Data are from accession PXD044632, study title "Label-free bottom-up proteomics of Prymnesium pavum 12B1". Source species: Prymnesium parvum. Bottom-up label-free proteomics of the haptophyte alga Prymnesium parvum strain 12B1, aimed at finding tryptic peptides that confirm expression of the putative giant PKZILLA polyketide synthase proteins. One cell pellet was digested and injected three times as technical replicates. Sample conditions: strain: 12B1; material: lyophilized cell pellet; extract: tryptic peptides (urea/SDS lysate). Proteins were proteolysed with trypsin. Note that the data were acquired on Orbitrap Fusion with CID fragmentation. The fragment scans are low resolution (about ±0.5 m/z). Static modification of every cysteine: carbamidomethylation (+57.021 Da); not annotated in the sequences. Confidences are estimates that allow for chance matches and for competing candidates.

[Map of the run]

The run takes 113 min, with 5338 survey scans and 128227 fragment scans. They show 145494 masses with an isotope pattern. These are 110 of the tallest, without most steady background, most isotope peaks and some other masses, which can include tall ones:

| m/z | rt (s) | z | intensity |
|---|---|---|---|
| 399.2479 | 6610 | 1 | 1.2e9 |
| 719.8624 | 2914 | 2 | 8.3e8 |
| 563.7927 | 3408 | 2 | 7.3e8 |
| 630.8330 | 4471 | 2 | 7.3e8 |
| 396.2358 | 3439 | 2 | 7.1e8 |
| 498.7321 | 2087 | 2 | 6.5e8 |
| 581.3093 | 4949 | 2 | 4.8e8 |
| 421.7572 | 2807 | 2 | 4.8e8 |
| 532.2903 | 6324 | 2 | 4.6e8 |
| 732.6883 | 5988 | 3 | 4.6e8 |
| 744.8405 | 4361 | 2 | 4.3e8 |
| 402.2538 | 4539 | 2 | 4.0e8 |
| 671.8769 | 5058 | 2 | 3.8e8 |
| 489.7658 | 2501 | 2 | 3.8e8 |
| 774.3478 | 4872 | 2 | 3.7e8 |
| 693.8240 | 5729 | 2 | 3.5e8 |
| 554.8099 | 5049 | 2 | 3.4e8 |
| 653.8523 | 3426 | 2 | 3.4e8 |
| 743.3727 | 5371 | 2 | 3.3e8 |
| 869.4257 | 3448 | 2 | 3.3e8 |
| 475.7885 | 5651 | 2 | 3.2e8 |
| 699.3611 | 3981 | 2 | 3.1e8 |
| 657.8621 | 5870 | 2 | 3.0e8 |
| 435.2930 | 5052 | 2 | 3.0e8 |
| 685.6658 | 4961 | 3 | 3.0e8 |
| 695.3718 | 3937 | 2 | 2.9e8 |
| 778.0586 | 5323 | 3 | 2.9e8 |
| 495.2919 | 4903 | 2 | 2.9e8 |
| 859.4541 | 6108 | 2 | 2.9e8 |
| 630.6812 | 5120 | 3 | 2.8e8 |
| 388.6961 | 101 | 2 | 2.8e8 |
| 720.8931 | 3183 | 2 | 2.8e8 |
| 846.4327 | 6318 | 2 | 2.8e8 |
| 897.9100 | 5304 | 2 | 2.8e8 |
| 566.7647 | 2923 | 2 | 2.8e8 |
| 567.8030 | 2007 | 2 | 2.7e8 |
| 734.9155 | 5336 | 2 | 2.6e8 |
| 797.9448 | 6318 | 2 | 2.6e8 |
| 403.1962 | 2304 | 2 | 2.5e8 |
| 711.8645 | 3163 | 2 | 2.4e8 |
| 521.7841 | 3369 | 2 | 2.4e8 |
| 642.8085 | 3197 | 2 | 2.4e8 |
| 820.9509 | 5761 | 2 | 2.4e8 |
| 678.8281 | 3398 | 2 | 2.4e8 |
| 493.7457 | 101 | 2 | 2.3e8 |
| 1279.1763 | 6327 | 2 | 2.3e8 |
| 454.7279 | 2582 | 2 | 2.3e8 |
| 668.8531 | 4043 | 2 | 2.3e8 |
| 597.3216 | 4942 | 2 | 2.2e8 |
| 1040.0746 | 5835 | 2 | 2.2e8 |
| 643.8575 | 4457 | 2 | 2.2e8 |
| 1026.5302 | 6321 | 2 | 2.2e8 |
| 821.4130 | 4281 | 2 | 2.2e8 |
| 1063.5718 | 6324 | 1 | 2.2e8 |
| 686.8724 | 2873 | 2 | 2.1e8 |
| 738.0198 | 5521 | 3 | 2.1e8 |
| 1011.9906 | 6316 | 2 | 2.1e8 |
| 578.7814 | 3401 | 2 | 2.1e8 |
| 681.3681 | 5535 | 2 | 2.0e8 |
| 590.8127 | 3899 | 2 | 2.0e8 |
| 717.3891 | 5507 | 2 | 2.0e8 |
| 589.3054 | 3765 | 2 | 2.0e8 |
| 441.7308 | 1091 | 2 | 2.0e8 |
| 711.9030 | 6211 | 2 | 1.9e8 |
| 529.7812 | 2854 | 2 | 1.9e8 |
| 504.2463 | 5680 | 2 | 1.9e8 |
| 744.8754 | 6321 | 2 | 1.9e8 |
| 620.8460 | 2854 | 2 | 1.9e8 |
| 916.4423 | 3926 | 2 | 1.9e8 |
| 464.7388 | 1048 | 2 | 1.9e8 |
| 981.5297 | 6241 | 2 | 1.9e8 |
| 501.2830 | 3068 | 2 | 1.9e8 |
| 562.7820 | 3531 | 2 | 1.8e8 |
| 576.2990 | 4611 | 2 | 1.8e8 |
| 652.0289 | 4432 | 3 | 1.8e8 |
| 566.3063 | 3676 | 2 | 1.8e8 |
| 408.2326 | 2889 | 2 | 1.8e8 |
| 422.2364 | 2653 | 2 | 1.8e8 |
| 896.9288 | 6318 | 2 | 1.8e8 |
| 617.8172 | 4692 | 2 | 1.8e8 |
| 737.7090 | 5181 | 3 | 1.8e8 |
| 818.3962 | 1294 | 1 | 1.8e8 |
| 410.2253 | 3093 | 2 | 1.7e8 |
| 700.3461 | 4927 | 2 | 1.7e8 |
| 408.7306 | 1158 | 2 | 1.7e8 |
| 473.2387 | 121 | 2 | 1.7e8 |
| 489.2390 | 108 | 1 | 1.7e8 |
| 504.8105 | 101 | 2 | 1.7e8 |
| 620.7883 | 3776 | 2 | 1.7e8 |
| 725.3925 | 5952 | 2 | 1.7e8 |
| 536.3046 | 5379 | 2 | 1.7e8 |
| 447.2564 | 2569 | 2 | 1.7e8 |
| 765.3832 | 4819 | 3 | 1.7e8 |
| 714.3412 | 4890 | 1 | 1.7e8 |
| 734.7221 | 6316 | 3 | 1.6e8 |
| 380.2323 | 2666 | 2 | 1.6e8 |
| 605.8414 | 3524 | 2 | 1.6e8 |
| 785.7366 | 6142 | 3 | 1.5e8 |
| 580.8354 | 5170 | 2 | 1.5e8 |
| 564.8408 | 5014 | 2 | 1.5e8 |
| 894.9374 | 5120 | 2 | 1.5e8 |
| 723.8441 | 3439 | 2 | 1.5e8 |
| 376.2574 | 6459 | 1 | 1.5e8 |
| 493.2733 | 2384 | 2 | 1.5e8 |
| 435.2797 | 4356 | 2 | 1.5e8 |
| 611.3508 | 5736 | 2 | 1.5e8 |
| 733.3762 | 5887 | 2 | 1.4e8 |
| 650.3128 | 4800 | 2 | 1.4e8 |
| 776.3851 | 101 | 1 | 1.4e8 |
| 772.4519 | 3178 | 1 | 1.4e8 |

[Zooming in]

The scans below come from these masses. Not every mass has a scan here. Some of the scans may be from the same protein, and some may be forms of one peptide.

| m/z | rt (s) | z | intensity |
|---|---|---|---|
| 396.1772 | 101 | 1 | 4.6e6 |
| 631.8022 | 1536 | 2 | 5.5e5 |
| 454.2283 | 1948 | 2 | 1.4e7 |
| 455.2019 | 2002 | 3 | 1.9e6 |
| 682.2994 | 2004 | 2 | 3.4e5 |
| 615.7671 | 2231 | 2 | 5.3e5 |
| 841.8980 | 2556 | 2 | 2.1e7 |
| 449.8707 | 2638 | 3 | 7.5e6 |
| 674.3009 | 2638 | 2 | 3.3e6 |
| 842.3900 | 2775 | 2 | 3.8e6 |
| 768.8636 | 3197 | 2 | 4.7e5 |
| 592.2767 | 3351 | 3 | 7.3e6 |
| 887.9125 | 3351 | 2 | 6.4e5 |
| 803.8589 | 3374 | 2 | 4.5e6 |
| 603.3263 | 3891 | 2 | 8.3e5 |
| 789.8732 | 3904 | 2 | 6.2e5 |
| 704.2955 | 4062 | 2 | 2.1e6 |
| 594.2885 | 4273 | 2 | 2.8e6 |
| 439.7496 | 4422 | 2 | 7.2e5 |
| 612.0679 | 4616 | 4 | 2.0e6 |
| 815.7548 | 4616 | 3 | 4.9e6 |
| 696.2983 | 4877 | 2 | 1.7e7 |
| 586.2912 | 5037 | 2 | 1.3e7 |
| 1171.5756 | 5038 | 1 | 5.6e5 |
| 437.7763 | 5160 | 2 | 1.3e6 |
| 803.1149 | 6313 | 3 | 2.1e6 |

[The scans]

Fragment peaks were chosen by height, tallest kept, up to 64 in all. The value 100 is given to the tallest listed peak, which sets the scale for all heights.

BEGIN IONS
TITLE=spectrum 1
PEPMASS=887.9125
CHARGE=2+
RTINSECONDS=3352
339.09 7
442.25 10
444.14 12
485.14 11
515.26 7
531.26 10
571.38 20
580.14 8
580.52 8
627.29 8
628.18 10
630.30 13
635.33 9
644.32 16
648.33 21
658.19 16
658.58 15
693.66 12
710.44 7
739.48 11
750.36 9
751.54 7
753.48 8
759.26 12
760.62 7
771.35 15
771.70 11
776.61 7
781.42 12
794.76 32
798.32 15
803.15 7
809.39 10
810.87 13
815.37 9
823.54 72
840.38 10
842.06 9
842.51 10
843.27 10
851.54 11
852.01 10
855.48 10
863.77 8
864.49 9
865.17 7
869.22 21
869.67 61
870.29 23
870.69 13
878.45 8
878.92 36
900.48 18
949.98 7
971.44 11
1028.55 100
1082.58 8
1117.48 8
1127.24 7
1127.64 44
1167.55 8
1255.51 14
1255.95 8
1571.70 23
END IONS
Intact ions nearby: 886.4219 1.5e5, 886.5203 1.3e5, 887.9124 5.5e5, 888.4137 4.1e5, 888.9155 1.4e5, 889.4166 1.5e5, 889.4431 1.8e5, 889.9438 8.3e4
Best match: VSSDMQVGAELSHETGK
Posterior probability: 99%
Not ruled out: none found
From: Uncharacterized protein (AB1Y20_001295, A0AB34K7E0)
Peaks accounted for: 571.38 [y5], 630.30 [b6-H2O], 648.33 [b6], 658.19 [y6], 753.48 [y7-H2O], 771.35 [y7], 794.76 [y15^2+], 878.92 [precursor-H2O^2+], 900.48 [y8], 971.44 [y9], 1028.55 [y10], 1117.48 [b11], 1127.64 [y11], 1255.51 [y12], 1571.70 [b15]

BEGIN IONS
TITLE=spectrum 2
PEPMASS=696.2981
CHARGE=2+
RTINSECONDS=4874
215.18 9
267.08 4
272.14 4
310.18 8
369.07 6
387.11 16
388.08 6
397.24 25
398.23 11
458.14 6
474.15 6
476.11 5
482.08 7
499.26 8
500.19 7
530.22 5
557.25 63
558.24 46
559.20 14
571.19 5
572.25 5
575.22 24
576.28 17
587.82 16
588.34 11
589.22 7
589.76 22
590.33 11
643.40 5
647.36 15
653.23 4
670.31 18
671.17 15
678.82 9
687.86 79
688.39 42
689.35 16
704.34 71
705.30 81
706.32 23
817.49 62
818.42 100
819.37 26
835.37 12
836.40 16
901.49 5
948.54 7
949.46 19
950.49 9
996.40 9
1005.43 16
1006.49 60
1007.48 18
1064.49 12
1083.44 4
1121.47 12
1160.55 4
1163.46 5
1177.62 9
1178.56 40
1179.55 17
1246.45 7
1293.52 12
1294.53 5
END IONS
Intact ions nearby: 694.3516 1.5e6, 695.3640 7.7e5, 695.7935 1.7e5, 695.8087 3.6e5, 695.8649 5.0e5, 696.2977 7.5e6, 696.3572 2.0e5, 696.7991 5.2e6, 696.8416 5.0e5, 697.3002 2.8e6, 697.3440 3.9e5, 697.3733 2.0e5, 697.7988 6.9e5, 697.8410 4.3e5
Best match: VDGDGMLFCSYK
Posterior probability: 99%
Not ruled out: none found
From: Uncharacterized protein (AB1Y20_001295, A0AB34K7E0)
Peaks accounted for: 215.18 [b2], 272.14 [b3], 310.18 [y2], 369.07 [b4-H2O], 387.11 [b4], 397.24 [y3], 557.25 [y4], 575.22 [b6], 670.31 [b7-H2O], 688.39 [b7], 689.35 [b7 M+1], 704.34 [y5], 817.49 [y6], 835.37 [b8], 948.54 [y7], 1005.43 [y8], 1064.49 [b10-H2O], 1160.55 [y10-NH3], 1177.62 [y10]

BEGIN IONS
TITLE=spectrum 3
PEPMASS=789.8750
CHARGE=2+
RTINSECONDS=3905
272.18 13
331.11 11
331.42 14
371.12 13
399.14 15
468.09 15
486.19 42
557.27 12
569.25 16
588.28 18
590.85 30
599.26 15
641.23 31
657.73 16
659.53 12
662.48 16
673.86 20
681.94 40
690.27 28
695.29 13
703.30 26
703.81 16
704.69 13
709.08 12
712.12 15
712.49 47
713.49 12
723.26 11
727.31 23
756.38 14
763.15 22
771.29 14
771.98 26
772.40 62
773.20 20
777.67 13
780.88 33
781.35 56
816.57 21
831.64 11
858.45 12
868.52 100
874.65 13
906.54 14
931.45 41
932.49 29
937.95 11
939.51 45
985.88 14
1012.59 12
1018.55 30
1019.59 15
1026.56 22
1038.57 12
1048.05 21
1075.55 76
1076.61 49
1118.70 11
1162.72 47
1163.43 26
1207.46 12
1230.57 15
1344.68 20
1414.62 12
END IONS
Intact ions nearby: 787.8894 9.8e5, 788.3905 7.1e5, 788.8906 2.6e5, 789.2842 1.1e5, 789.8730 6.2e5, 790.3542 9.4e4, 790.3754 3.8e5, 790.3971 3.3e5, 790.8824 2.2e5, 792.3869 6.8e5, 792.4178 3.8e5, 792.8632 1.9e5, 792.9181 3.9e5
Best match: ESSLSGSDLDEQLAK
Posterior probability: 99%
Not ruled out: none found
From: diacylglycerol O-acyltransferase (AB1Y20_005253, A0AB34J5B1)
Peaks accounted for: 331.42 [y3], 399.14 [b4-H2O], 486.19 [b5-H2O], 588.28 [y5], 681.94 [y13^2+], 703.30 [y6], 763.15 [b8], 781.35 [precursor-H2O^2+], 816.57 [y7], 858.45 [b9-H2O], 931.45 [y8], 932.49 [y8 M+1], 1018.55 [y9], 1019.59 [y9 M+1], 1075.55 [y10], 1076.61 [y10 M+1], 1162.72 [y11], 1230.57 [b12-H2O], 1344.68 [b13-NH3 or y13-H2O], 1414.62 [b14-H2O]

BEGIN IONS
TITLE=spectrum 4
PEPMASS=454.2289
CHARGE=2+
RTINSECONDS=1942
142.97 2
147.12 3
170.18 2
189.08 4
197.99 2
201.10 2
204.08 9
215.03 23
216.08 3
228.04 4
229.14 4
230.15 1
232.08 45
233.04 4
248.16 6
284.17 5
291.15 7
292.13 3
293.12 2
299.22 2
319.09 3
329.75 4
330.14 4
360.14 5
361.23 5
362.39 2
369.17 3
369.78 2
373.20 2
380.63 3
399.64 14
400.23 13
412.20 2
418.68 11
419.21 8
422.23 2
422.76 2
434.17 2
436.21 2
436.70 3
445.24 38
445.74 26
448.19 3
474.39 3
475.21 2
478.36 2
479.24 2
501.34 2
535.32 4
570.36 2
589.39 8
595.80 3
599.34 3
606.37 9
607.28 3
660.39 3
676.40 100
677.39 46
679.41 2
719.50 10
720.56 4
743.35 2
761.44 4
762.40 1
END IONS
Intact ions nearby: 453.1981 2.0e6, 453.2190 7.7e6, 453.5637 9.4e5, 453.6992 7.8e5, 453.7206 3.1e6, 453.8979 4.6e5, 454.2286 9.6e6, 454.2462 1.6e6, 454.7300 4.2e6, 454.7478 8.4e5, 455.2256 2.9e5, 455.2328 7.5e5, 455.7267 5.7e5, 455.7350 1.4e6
Best match: ACSDLLTK
Posterior probability: 99%
Not ruled out: none found
From: Uncharacterized protein (AB1Y20_001295, A0AB34K7E0)
Peaks accounted for: 147.12 [y1], 204.08 [a2], 215.03 [b2-NH3], 232.08 [b2], 248.16 [y2], 291.15 [a3], 319.09 [b3], 361.23 [y3], 362.39 [y3 M+1], 418.68 [y7^2+], 434.17 [b4], 445.24 [precursor-H2O^2+], 474.39 [y4], 589.39 [y5], 660.39 [b6], 676.40 [y6], 677.39 [y6 M+1], 743.35 [b7-H2O], 761.44 [b7], 762.40 [b7 M+1]

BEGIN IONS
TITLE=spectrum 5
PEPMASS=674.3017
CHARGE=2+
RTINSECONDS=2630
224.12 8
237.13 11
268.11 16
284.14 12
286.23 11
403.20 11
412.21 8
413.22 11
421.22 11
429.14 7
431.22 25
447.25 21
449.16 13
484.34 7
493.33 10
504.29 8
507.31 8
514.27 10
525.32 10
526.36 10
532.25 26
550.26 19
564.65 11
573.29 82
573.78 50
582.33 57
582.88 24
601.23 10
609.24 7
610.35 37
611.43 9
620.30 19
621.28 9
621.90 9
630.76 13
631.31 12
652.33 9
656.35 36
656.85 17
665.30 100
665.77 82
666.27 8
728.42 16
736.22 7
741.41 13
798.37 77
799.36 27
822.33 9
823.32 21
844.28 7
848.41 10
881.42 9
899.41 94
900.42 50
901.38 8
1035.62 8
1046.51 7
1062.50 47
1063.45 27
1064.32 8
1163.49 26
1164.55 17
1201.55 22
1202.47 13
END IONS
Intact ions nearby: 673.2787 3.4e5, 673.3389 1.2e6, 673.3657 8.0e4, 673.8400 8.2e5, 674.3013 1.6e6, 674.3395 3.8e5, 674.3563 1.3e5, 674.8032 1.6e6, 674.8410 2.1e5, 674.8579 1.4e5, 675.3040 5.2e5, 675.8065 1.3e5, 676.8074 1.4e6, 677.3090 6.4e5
Best match: SPTYTGMYYHK
Posterior probability: 99%
Not ruled out: none found
From: Uncharacterized protein (AB1Y20_001295, A0AB34K7E0)
Peaks accounted for: 268.11 [b3-H2O], 284.14 [y2], 286.23 [b3], 421.22 [a4], 429.14 [y3-H2O], 431.22 [b4-H2O], 447.25 [y3], 449.16 [b4], 532.25 [b5-H2O], 550.26 [b5], 573.29 [y9-H2O^2+], 582.33 [y9^2+], 601.23 [b10^2+], 610.35 [y4], 611.43 [y4 M+1], 630.76 [y10^2+], 665.30 [precursor-H2O^2+], 741.41 [y5], 798.37 [y6], 799.36 [y6 M+1], 881.42 [y7-H2O], 899.41 [y7], 900.42 [y7 M+1], 1046.51 [b9-H2O], 1062.50 [y8], 1063.45 [y8 M+1], 1163.49 [y9], 1164.55 [y9 M+1], 1201.55 [b10], 1202.47 [b10 M+1]

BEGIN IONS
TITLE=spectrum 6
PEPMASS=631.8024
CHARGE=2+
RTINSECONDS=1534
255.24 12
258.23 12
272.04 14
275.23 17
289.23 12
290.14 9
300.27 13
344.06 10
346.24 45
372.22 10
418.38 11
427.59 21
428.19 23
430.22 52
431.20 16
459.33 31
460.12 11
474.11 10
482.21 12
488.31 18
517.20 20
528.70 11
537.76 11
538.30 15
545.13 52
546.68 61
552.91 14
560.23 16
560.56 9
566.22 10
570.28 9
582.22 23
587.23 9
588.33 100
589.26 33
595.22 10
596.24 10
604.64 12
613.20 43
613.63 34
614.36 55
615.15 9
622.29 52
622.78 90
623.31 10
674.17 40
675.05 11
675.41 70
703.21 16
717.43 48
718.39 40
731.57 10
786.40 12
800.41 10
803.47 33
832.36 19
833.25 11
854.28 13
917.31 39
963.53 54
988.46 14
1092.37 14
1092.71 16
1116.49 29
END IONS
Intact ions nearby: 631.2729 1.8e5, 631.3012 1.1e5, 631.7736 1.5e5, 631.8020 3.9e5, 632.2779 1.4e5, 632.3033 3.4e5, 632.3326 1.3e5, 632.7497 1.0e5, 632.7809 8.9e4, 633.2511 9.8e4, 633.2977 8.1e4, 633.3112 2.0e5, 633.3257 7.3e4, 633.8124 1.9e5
Best match: VAECQDTLAQK
Posterior probability: 99%
Not ruled out: none found
From: Cilia- and flagella-associated protein 43 (AB1Y20_017796, A0AB34JPR3)
Peaks accounted for: 258.23 [y2-NH3], 275.23 [y2], 300.27 [b3], 346.24 [y3], 459.33 [y4], 546.68 [y9^2+], 560.23 [y5 or a5], 570.28 [b5-H2O], 588.33 [b5], 589.26 [b5 M+1], 622.78 [precursor-H2O^2+], 675.41 [y6], 703.21 [b6], 786.40 [y7-NH3 or b7-H2O], 803.47 [y7], 917.31 [b8], 963.53 [y8], 988.46 [b9], 1116.49 [b10]

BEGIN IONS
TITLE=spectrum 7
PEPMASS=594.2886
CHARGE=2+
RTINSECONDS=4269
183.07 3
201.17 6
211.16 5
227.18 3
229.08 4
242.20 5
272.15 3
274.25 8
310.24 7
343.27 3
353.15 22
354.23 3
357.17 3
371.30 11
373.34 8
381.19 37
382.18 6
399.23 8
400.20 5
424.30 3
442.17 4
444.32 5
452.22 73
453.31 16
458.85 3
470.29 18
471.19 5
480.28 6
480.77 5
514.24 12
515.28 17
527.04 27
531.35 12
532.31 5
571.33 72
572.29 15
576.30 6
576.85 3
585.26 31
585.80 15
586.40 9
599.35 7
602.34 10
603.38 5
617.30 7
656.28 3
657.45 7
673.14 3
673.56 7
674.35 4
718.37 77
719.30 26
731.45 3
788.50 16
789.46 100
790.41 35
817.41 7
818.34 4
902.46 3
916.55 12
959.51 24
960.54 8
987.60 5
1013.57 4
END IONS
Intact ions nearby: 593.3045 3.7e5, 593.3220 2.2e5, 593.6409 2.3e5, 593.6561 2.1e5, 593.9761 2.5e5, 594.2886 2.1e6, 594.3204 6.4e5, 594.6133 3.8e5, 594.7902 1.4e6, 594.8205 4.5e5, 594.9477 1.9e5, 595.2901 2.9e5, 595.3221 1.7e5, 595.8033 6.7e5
Best match: EVGLAFGGM(ox)YK
Posterior probability: 99%
Not ruled out: none found
From: Uncharacterized protein (AB1Y20_001295, A0AB34K7E0)
Peaks accounted for: 201.17 [a2], 211.16 [b2-H2O], 229.08 [b2], 310.24 [y2], 371.30 [a4], 381.19 [b4-H2O], 382.18 [b4-H2O M+1], 399.23 [b4], 452.22 [y8^2+ or b5-H2O], 470.29 [b5], 471.19 [b5 M+1], 480.28 [y9^2+], 514.24 [y4], 571.33 [y5], 572.29 [y5 M+1], 585.26 [precursor-H2O^2+], 599.35 [b6-H2O], 617.30 [b6], 656.28 [b7-H2O], 674.35 [b7], 718.37 [y6], 719.30 [y6 M+1], 731.45 [b8], 789.46 [y7], 790.41 [y7 M+1], 902.46 [y8], 959.51 [y9], 960.54 [y9 M+1]

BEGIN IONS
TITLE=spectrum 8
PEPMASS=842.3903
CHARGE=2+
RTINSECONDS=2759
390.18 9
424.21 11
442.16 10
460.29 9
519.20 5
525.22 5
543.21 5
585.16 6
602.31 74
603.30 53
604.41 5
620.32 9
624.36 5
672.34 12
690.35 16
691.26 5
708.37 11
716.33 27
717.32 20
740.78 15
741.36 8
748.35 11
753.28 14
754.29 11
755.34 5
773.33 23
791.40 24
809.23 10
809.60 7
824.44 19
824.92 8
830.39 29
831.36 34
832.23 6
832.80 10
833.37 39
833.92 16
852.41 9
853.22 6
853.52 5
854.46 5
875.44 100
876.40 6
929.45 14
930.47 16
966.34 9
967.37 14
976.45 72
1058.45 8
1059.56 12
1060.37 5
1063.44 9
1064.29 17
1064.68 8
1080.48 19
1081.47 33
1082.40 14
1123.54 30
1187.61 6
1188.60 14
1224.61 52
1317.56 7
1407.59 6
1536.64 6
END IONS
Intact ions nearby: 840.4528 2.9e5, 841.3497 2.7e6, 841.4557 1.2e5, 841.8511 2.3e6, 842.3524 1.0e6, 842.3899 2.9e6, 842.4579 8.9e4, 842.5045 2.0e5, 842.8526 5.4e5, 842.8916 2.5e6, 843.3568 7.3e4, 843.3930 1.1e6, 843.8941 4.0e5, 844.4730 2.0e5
Best match: TSN(deam)GVTFTPSATNSNGK
Posterior probability: 95%
Not ruled out: none found
From: Uncharacterized protein (AB1Y20_001295, A0AB34K7E0)
Peaks accounted for: 390.18 [y8^2+], 442.16 [b5-H2O], 460.29 [b5], 519.20 [y5], 543.21 [b6-H2O], 602.31 [y6-H2O], 620.32 [y6], 690.35 [b7-H2O], 708.37 [b7], 748.35 [y15^2+], 791.40 [b8-H2O], 809.23 [b8], 833.37 [precursor-H2O^2+], 875.44 [y9], 876.40 [y9 M+1], 976.45 [y10], 1123.54 [y11], 1224.61 [y12]

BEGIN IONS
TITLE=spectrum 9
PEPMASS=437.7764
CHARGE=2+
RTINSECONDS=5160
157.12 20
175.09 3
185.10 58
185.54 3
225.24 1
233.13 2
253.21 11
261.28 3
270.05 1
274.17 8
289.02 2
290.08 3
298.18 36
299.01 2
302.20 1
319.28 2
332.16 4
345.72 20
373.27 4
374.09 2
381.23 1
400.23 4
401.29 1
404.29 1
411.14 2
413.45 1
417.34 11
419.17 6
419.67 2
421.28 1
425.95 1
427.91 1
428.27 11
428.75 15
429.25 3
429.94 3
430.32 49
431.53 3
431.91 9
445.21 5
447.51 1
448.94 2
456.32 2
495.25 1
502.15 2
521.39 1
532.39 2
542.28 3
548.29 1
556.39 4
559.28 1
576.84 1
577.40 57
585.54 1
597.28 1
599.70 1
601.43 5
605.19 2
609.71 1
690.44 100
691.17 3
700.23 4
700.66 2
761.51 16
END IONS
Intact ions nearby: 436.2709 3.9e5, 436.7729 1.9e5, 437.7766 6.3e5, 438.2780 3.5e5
Best match: IALFGVVR
Posterior probability: 99%
Not ruled out: none found
From: Phosphoglycolate phosphatase (AB1Y20_006608, A0AB34IXV8)
Peaks accounted for: 157.12 [a2 or y1-H2O], 175.09 [y1], 185.10 [b2], 274.17 [y2], 298.18 [b3], 345.72 [y6^2+], 373.27 [y3], 417.34 [a4], 428.75 [precursor-H2O^2+], 430.32 [y4], 445.21 [b4], 502.15 [b5], 577.40 [y5], 601.43 [b6], 690.44 [y6], 761.51 [y7]

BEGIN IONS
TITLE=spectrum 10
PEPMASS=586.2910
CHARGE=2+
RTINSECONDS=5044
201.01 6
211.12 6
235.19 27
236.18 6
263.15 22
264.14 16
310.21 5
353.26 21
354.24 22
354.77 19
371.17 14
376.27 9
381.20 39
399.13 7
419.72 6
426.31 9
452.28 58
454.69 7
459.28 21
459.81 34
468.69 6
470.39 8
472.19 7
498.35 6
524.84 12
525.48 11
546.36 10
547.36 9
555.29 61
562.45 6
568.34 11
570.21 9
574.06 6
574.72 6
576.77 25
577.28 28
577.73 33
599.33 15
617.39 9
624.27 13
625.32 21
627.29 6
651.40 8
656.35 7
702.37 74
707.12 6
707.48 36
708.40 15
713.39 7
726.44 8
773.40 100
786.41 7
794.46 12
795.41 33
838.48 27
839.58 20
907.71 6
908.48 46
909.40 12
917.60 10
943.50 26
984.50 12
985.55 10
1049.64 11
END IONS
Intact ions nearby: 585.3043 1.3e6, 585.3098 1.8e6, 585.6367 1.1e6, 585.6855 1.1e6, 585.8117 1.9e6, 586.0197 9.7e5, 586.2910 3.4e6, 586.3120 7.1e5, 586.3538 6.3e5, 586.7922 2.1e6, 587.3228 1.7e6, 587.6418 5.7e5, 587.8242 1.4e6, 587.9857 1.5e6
Relative to scan 7, this peptide measures about 16.00 Da lighter. The peaks in common include scan 7's b4, b5, b6 and y2. Shifted by that mass: scan 7's y4 to 498.35, y5 to 555.29, y6 to 702.37, y7 to 773.40, y9 to 943.50.
Best match: EVGLAFGGMYK
Posterior probability: 99%
Not ruled out: none found
From: Uncharacterized protein (AB1Y20_001295, A0AB34K7E0)
Peaks accounted for: 201.01 [a2], 211.12 [b2-H2O], 310.21 [y2], 371.17 [a4], 381.20 [b4-H2O], 399.13 [b4], 452.28 [b5-H2O], 470.39 [b5], 472.19 [y9^2+], 498.35 [y4], 555.29 [y5], 577.73 [precursor-H2O^2+], 599.33 [b6-H2O], 617.39 [b6], 656.35 [b7-H2O], 702.37 [y6], 713.39 [b8-H2O], 773.40 [y7], 943.50 [y9]

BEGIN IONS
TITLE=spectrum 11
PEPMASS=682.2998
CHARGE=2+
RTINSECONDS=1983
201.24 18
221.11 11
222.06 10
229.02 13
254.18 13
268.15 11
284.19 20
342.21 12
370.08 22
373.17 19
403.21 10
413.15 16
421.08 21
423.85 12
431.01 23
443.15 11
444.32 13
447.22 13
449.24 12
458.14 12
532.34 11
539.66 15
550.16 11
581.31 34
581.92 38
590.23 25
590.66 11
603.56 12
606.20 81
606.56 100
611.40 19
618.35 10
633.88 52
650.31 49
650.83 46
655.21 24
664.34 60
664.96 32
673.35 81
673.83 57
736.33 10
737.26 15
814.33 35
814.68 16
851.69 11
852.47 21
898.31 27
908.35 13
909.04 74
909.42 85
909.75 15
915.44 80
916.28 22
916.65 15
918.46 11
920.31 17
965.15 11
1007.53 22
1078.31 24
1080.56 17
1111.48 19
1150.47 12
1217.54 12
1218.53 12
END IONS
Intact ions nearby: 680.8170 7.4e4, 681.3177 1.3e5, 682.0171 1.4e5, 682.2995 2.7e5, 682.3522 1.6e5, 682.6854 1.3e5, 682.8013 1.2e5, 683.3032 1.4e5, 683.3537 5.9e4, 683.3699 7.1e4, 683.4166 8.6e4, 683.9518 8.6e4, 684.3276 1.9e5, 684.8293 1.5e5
Relative to scan 5, the neutral mass is about 16.00 Da heavier. Shared peaks include that scan's b4, b5, y2 and y3. Shifted by that mass: scan 5's b10 to 1217.54, y6 to 814.33, y7 to 915.44, y8 to 1078.31.
Best match: SPTYTGM(ox)YYHK
Posterior probability: 99%
Not ruled out: none found
From: Uncharacterized protein (AB1Y20_001295, A0AB34K7E0)
Peaks accounted for: 268.15 [b3-H2O], 284.19 [y2], 421.08 [a4], 447.22 [y3], 449.24 [b4], 458.14 [y7^2+], 532.34 [b5-H2O], 550.16 [b5], 673.35 [precursor-H2O^2+], 736.33 [b7-H2O], 814.33 [y6], 898.31 [y7-NH3], 915.44 [y7], 916.28 [y7 M+1], 1078.31 [y8], 1080.56 [b9], 1217.54 [b10]

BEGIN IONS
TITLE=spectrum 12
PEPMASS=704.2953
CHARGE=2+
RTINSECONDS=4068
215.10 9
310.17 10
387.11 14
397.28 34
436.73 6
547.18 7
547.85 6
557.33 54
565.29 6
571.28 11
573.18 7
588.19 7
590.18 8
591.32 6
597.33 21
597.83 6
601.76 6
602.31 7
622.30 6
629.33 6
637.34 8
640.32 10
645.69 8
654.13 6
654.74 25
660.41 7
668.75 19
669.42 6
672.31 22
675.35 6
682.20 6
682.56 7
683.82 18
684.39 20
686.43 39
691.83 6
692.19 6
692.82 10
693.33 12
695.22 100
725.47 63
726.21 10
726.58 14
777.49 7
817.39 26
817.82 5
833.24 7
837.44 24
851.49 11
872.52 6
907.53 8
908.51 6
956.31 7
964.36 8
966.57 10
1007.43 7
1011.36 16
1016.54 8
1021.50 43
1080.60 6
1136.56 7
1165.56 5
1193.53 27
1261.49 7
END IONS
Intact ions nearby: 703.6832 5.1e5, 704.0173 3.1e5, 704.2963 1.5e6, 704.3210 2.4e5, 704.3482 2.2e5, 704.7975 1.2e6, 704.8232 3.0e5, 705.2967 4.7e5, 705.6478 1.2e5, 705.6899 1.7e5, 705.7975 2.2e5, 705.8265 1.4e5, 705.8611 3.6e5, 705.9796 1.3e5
Compared with scan 2, the neutral mass is about 15.99 Da heavier. Shared peaks include that scan's b2, b4, y2, y3, y4 and y6. Shifted by that mass: scan 2's b8 to 851.49, y7 to 964.36, y8 to 1021.50, y10 to 1193.53.
Best match: VDGDGM(ox)LFCSYK
Posterior probability: 99%
Not ruled out: none found
From: Uncharacterized protein (AB1Y20_001295, A0AB34K7E0)
Peaks accounted for: 215.10 [b2], 310.17 [y2], 387.11 [b4], 397.28 [y3], 557.33 [y4], 573.18 [b6-H2O], 597.33 [y10^2+], 654.74 [y11^2+], 695.22 [precursor-H2O^2+], 817.39 [y6], 851.49 [b8], 964.36 [y7], 1011.36 [b9], 1021.50 [y8], 1136.56 [y9], 1193.53 [y10], 1261.49 [b11]

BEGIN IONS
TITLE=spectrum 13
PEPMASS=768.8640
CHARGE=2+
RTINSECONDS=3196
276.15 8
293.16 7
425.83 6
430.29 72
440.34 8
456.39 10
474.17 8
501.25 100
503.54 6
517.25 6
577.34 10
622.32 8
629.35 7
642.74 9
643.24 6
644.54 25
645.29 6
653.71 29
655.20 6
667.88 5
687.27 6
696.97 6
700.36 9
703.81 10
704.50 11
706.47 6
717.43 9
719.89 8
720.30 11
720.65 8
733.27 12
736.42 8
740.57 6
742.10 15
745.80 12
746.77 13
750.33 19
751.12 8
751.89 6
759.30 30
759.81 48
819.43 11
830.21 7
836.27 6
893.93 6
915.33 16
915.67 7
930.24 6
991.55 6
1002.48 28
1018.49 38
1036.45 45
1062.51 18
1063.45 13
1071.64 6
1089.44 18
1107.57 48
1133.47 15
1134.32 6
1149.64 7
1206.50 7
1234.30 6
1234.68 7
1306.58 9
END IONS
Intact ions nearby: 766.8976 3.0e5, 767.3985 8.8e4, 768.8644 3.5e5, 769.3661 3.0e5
Best match: GTTAGFSDEAVAPGTR
Posterior probability: 99%
Not ruled out: none found
From: DNA ligase (ATP) (AB1Y20_019436, A0AB34JVV1)
Peaks accounted for: 276.15 [y2], 430.29 [y4], 501.25 [y5], 517.25 [b6-H2O], 622.32 [b7], 740.57 [y15^2+], 759.81 [precursor-H2O^2+], 915.33 [y9], 1002.48 [y10], 1018.49 [b11-H2O], 1036.45 [b11], 1089.44 [b12-H2O], 1107.57 [b12], 1149.64 [y11], 1206.50 [y12]

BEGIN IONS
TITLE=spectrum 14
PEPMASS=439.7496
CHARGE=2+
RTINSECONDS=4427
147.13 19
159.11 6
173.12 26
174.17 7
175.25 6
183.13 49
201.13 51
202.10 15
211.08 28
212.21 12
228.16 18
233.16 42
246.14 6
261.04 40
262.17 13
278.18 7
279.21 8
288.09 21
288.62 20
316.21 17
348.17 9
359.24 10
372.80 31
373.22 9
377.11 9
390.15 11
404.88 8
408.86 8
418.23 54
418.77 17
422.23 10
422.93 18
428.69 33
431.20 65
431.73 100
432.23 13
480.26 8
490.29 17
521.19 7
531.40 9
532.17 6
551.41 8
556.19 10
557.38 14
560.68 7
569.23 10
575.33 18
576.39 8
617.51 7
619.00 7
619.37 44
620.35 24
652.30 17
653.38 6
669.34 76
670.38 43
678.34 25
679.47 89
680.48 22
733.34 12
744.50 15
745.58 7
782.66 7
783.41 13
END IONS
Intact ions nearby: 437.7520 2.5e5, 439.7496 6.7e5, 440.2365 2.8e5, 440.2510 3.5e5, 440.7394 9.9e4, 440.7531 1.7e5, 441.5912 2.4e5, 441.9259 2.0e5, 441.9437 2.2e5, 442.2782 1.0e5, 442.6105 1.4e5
Best match: AEFSALLK
Posterior probability: 45%
Not ruled out: none found
From: Cilia- and flagella-associated protein 43 (AB1Y20_017796, A0AB34JPR3), if the peptide is right
Peaks accounted for: 147.13 [y1], 173.12 [a2], 183.13 [b2-H2O], 201.13 [b2], 348.17 [b3], 373.22 [y3], 431.73 [precursor-NH3^2+], 531.40 [y5], 619.37 [b6], 620.35 [b6 M+1], 678.34 [y6]

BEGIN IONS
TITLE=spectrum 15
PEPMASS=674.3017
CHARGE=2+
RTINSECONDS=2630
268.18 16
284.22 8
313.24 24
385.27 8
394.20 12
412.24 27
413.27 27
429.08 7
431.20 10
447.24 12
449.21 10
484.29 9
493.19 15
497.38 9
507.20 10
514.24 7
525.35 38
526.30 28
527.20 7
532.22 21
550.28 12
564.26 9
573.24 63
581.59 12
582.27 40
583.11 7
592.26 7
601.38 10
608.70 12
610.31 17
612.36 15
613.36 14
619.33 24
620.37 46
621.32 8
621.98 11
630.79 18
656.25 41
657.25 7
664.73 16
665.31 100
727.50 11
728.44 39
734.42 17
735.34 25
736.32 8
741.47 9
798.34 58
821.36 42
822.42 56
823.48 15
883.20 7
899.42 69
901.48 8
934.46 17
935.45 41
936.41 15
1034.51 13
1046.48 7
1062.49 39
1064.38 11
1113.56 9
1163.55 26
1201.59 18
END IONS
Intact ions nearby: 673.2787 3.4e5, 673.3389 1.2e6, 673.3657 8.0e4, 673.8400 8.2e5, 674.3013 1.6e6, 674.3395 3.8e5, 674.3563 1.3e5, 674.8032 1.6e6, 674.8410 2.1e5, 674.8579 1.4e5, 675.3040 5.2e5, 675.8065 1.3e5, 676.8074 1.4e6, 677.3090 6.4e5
Same precursor as scan 5 and at about the same time. The peaks in common include scan 5's y4, y5, y6, y7, y8, y9, y9^2+ and y10^2+.
Best match: SPTYTGMYYHK
Posterior probability: 99%
Not ruled out: none found
From: Uncharacterized protein (AB1Y20_001295, A0AB34K7E0)
Peaks accounted for: 268.18 [b3-H2O], 284.22 [y2], 431.20 [b4-H2O], 447.24 [y3], 449.21 [b4], 532.22 [b5-H2O], 550.28 [b5], 582.27 [y9^2+], 592.26 [y4-H2O], 601.38 [b10^2+], 610.31 [y4], 630.79 [y10^2+], 665.31 [precursor-H2O^2+], 741.47 [y5], 798.34 [y6], 899.42 [y7], 901.48 [b8], 1046.48 [b9-H2O], 1062.49 [y8], 1064.38 [b9], 1163.55 [y9], 1201.59 [b10]

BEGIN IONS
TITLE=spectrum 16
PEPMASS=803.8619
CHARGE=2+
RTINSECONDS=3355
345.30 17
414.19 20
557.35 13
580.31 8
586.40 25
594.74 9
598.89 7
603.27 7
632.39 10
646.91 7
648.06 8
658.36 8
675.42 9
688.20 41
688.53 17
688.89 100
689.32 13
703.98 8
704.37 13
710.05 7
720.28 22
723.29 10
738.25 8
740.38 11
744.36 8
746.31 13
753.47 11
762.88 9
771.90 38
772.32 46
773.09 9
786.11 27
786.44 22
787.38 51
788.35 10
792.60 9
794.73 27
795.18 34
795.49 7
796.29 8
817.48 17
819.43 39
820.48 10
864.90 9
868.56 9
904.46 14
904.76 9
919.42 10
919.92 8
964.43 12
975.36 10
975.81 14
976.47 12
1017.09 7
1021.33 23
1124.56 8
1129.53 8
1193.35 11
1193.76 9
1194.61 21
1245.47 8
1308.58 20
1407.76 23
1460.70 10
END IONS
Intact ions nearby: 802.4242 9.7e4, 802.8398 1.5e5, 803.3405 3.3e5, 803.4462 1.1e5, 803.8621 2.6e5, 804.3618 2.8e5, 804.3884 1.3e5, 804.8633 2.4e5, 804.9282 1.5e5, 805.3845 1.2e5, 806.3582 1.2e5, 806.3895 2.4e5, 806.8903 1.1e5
Compared with scan 12, the neutral mass is about 199.13 Da heavier. The peaks in common include scan 12's y4, y6 and y7. Moved by the same mass: that scan's b2 to 414.19 (b4 here), b4 to 586.40 (b6 here), b11 to 1460.70 (b13 here).
Best match: AKVDGDGM(ox)LFCSYK
Posterior probability: 99%
Not ruled out: none found
From: Uncharacterized protein (AB1Y20_001295, A0AB34K7E0)
Peaks accounted for: 414.19 [b4], 557.35 [y4], 586.40 [b6], 704.37 [y5], 772.32 [b8-H2O], 795.18 [precursor-H2O^2+], 817.48 [y6], 964.43 [y7], 1308.58 [y11], 1407.76 [y12], 1460.70 [b13]

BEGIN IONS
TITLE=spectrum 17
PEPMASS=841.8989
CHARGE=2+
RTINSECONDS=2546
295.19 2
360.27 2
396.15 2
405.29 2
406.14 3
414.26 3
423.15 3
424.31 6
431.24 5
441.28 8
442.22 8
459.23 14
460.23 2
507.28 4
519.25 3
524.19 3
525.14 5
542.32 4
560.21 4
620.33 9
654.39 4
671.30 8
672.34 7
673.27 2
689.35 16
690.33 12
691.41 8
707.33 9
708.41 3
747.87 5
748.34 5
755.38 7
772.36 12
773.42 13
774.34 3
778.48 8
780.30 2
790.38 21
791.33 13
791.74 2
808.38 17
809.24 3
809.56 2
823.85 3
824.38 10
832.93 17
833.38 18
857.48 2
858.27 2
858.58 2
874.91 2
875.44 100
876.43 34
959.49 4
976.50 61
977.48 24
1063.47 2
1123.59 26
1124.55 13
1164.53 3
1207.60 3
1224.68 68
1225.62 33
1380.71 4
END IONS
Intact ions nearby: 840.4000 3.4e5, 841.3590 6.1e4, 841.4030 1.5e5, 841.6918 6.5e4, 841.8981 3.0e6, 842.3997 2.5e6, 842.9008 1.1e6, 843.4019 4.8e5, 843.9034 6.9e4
Compared with scan 8, this peptide measures about 0.98 Da lighter. Recurring here: that scan's y5, y6, y9, y10, y11, y12 and y15^2+.
Best match: TSNGVTFTPSATNSNGK
Posterior probability: 99%
Not ruled out: none found
From: Uncharacterized protein (AB1Y20_001295, A0AB34K7E0)
Peaks accounted for: 360.27 [b4], 405.29 [y4], 431.24 [a5], 441.28 [b5-H2O], 442.22 [b5-NH3], 459.23 [b5], 460.23 [b5 M+1], 519.25 [y5], 542.32 [b6-H2O], 560.21 [b6], 620.33 [y6], 689.35 [b7-H2O], 691.41 [y7], 707.33 [b7], 708.41 [b7 M+1], 747.87 [y15^2+], 778.48 [y8], 790.38 [b8-H2O], 791.33 [b8-H2O M+1], 808.38 [b8], 809.24 [b8 M+1], 832.93 [precursor-H2O^2+], 857.48 [y9-H2O], 875.44 [y9], 876.43 [y9 M+1], 959.49 [y10-NH3], 976.50 [y10], 977.48 [y10 M+1], 1063.47 [b11], 1123.59 [y11], 1124.55 [y11 M+1], 1164.53 [b12], 1207.60 [y12-NH3], 1224.68 [y12], 1225.62 [y12 M+1], 1380.71 [y14]

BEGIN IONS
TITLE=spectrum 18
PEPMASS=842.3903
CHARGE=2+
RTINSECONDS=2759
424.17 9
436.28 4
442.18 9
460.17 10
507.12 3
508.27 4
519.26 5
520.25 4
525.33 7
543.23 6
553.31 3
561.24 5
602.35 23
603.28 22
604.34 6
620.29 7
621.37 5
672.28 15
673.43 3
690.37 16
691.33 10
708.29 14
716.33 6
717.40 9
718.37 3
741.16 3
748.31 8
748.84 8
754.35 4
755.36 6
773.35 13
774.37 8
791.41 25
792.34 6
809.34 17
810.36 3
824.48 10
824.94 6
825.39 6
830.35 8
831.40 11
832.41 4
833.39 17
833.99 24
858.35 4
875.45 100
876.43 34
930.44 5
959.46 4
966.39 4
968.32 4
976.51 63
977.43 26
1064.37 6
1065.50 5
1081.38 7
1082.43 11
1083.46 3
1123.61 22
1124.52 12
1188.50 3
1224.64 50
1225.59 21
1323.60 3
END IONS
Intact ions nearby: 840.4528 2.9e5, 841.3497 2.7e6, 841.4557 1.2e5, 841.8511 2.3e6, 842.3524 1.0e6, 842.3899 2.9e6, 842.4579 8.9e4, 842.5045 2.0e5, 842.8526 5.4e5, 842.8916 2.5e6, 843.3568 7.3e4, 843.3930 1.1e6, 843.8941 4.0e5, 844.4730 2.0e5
The same precursor as scan 8 and at about the same time. The peaks in common include scan 8's b8, y5, y6, y9, y10, y11, y12 and y15^2+.
Best match: TSN(deam)GVTFTPSATNSNGK
Posterior probability: 75%
Not ruled out: none found
From: Uncharacterized protein (AB1Y20_001295, A0AB34K7E0), if the peptide is right
Peaks accounted for: 442.18 [b5-H2O], 460.17 [b5], 519.26 [y5], 543.23 [b6-H2O], 561.24 [b6], 602.35 [y6-H2O], 620.29 [y6], 690.37 [b7-H2O], 691.33 [y7 or b7-NH3], 708.29 [b7], 748.31 [y15^2+], 791.41 [b8-H2O], 809.34 [b8], 810.36 [b8 M+1], 833.39 [precursor-H2O^2+], 858.35 [y9-NH3], 875.45 [y9], 876.43 [y9 M+1], 959.46 [y10-NH3], 976.51 [y10], 977.43 [y10 M+1], 1064.37 [b11], 1123.61 [y11], 1124.52 [y11 M+1], 1224.64 [y12], 1225.59 [y12 M+1], 1323.60 [y13]

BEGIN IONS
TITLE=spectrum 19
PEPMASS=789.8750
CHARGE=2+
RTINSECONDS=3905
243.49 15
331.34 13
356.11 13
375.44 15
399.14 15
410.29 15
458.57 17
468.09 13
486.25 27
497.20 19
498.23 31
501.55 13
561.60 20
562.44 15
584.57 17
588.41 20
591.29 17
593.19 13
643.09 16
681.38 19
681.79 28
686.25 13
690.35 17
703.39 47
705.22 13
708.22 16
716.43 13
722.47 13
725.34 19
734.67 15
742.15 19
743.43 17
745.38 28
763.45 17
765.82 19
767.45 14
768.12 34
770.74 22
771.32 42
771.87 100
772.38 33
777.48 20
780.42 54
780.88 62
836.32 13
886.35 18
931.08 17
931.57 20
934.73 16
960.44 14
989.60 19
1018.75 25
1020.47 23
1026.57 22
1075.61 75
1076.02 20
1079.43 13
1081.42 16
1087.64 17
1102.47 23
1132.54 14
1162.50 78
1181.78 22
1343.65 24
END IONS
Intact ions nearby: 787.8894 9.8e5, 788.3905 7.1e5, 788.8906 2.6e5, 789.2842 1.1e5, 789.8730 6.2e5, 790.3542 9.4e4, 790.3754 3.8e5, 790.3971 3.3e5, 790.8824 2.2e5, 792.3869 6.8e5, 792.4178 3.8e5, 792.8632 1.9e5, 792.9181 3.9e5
The same precursor as scan 3 and at about the same time. The peaks in common include that scan's b8, y3, y5, y6, y8, y9, y10 and y11.
Best match: ESSLSGSDLDEQLAK
Posterior probability: 99%
Not ruled out: none found
From: diacylglycerol O-acyltransferase (AB1Y20_005253, A0AB34J5B1)
Peaks accounted for: 331.34 [y3], 399.14 [b4-H2O], 486.25 [b5-H2O], 588.41 [y5], 703.39 [y6], 745.38 [b8-H2O], 763.45 [b8], 780.88 [precursor-H2O^2+], 931.57 [y8], 1018.75 [y9], 1075.61 [y10], 1102.47 [b11-H2O], 1162.50 [y11], 1343.65 [b13-H2O]

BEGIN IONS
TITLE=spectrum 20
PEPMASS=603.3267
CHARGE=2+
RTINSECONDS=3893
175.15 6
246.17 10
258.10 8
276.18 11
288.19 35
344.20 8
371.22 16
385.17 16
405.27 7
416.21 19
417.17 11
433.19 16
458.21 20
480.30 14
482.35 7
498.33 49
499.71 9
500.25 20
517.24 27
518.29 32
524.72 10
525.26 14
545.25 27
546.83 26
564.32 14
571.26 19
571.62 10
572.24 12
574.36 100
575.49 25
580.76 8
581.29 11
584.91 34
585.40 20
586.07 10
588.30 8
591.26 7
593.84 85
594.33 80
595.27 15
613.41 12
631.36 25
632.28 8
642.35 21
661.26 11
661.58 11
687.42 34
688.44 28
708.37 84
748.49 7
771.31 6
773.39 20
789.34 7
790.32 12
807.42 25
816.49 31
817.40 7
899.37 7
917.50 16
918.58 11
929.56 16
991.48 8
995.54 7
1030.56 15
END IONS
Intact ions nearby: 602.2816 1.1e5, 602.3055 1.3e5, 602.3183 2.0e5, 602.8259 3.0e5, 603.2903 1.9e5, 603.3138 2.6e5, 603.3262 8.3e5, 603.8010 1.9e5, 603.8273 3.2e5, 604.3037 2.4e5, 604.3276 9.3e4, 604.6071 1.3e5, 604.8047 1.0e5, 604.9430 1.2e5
Best match: ITALVYSPDAR
Posterior probability: 99%
Not ruled out: none found
From: Cilia- and flagella-associated protein 43 (AB1Y20_017796, A0AB34JPR3)
Peaks accounted for: 175.15 [y1], 246.17 [y2], 258.10 [a3], 344.20 [y3-NH3], 371.22 [a4], 458.21 [y4], 480.30 [b5-H2O], 498.33 [b5], 545.25 [y5], 546.83 [y10^2+], 593.84 [precursor-H2O^2+], 661.26 [b6], 708.37 [y6], 748.49 [b7], 789.34 [y7-H2O], 790.32 [y7-NH3], 807.42 [y7], 991.48 [y9]

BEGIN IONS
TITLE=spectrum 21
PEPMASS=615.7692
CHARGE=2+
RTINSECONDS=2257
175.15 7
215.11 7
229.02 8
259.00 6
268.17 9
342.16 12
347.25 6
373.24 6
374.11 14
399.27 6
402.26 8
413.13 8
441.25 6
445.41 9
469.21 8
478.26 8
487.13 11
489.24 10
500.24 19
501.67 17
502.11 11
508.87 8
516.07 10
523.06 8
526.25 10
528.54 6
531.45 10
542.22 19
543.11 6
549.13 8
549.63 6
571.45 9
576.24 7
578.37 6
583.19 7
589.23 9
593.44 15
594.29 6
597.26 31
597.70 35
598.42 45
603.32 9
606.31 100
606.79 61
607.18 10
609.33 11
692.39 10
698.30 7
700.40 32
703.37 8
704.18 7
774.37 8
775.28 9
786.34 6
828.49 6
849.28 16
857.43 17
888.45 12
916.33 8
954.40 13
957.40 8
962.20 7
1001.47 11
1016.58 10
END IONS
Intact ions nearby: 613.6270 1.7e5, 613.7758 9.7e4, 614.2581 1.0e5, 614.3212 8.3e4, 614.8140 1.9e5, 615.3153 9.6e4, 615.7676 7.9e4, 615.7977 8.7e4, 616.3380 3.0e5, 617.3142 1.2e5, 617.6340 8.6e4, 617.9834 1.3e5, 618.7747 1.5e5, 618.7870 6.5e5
Best match: WSGRPSDAPEE
Posterior probability: 90%
Not ruled out: none found
From: Nucleotide-diphospho-sugar transferase domain-containing protein (AB1Y20_003091, A0AB34JDK1)
Peaks accounted for: 259.00 [y2-H2O], 374.11 [y3], 469.21 [b4-H2O], 487.13 [b4], 542.22 [y5-H2O or b10^2+], 606.31 [precursor-H2O^2+], 786.34 [b7], 857.43 [b8], 954.40 [b9], 957.40 [y9]

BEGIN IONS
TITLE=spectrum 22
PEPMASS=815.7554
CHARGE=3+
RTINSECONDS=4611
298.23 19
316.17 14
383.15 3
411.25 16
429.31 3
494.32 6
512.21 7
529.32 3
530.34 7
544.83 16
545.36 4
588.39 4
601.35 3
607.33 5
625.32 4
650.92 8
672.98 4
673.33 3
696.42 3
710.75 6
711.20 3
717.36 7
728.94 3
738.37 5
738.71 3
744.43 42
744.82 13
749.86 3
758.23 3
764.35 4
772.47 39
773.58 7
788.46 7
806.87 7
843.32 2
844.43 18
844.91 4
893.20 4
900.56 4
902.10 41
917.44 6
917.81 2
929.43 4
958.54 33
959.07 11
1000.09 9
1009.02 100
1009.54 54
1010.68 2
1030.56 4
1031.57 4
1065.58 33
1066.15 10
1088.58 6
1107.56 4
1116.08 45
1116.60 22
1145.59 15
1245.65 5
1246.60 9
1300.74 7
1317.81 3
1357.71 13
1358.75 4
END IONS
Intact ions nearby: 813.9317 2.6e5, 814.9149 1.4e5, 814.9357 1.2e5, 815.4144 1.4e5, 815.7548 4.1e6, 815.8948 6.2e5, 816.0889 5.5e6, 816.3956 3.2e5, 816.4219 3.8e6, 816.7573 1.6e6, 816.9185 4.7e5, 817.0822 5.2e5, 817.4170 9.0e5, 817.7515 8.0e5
Best match: DVTITLDCARPDSTKPGLLSSAK
Posterior probability: 99%
Not ruled out: none found
From: Uncharacterized protein (AB1Y20_001295, A0AB34K7E0)
Peaks accounted for: 298.23 [b3-H2O], 316.17 [b3], 411.25 [b4-H2O], 429.31 [b4], 512.21 [b5-H2O], 530.34 [b5], 544.83 [y11^2+], 601.35 [y6-NH3], 625.32 [b6-H2O], 650.92 [y13^2+], 728.94 [y14^2+], 744.43 [y21^3+], 772.47 [y8], 844.43 [y16^2+], 900.56 [y9], 902.10 [y17^2+], 958.54 [y18^2+], 1000.09 [y19-H2O^2+], 1009.02 [y19^2+], 1065.58 [y20^2+], 1088.58 [y11], 1116.08 [y21^2+], 1145.59 [b10], 1300.74 [y13], 1357.71 [b12], 1358.75 [b12 M+1]

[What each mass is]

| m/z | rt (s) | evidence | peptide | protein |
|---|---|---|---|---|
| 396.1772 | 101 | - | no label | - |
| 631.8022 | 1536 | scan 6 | VAECQDTLAQK | Cilia- and flagella-associated protein 43 (A0AB34JPR3) |
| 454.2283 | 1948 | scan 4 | ACSDLLTK | Uncharacterized protein (A0AB34K7E0) |
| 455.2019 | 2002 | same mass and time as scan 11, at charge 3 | SPTYTGM(ox)YYHK | Uncharacterized protein (A0AB34K7E0) |
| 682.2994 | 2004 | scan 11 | SPTYTGM(ox)YYHK | Uncharacterized protein (A0AB34K7E0) |
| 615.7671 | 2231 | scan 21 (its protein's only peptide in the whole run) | WSGRPSDAPEE | Nucleotide-diphospho-sugar transferase domain-containing protein (A0AB34JDK1) (rests on one peptide) |
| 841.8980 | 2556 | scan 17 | TSNGVTFTPSATNSNGK | Uncharacterized protein (A0AB34K7E0) |
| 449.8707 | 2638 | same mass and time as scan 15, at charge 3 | SPTYTGMYYHK | Uncharacterized protein (A0AB34K7E0) |
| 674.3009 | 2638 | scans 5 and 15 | SPTYTGMYYHK | Uncharacterized protein (A0AB34K7E0) |
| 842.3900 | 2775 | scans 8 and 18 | TSN(deam)GVTFTPSATNSNGK | Uncharacterized protein (A0AB34K7E0) |
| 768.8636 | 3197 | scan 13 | GTTAGFSDEAVAPGTR | DNA ligase (ATP) (A0AB34JVV1) |
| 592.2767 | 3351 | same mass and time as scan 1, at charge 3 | VSSDMQVGAELSHETGK | Uncharacterized protein (A0AB34K7E0) |
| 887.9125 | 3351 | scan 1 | VSSDMQVGAELSHETGK | Uncharacterized protein (A0AB34K7E0) |
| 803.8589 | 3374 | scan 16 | AKVDGDGM(ox)LFCSYK | Uncharacterized protein (A0AB34K7E0) |
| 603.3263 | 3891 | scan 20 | ITALVYSPDAR | Cilia- and flagella-associated protein 43 (A0AB34JPR3) |
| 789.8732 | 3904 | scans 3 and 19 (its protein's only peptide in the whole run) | ESSLSGSDLDEQLAK | diacylglycerol O-acyltransferase (A0AB34J5B1) (rests on one peptide) |
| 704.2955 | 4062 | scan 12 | VDGDGM(ox)LFCSYK | Uncharacterized protein (A0AB34K7E0) |
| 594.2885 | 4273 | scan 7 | EVGLAFGGM(ox)YK | Uncharacterized protein (A0AB34K7E0) |
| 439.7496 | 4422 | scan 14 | AEFSALLK (only a guess) | Cilia- and flagella-associated protein 43 (A0AB34JPR3), if the peptide is right |
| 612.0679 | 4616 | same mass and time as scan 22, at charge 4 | DVTITLDCARPDSTKPGLLSSAK | Uncharacterized protein (A0AB34K7E0) |
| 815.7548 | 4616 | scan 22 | DVTITLDCARPDSTKPGLLSSAK | Uncharacterized protein (A0AB34K7E0) |
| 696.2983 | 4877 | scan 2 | VDGDGMLFCSYK | Uncharacterized protein (A0AB34K7E0) |
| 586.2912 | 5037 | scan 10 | EVGLAFGGMYK | Uncharacterized protein (A0AB34K7E0) |
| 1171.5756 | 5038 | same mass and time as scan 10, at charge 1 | EVGLAFGGMYK | Uncharacterized protein (A0AB34K7E0) |
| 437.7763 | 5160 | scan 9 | IALFGVVR | Phosphoglycolate phosphatase (A0AB34IXV8) |
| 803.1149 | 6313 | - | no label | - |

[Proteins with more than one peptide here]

- Scans 1, 2, 4, 5, 7, 8, 10, 11, 12, 15, 16, 17 and 22: 8 peptides of Uncharacterized protein (AB1Y20_001295, A0AB34K7E0). These scans cover residues 95-102, 117-133, 171-193, 269-307 and 316-329 of its 364 residues. Scan 18 may belong here too.
- Scans 6 and 20: 2 peptides of Cilia- and flagella-associated protein 43 (AB1Y20_017796, A0AB34JPR3). These scans cover residues 467-477 and 1281-1291 of its 1677 residues. Scan 14 may belong here too.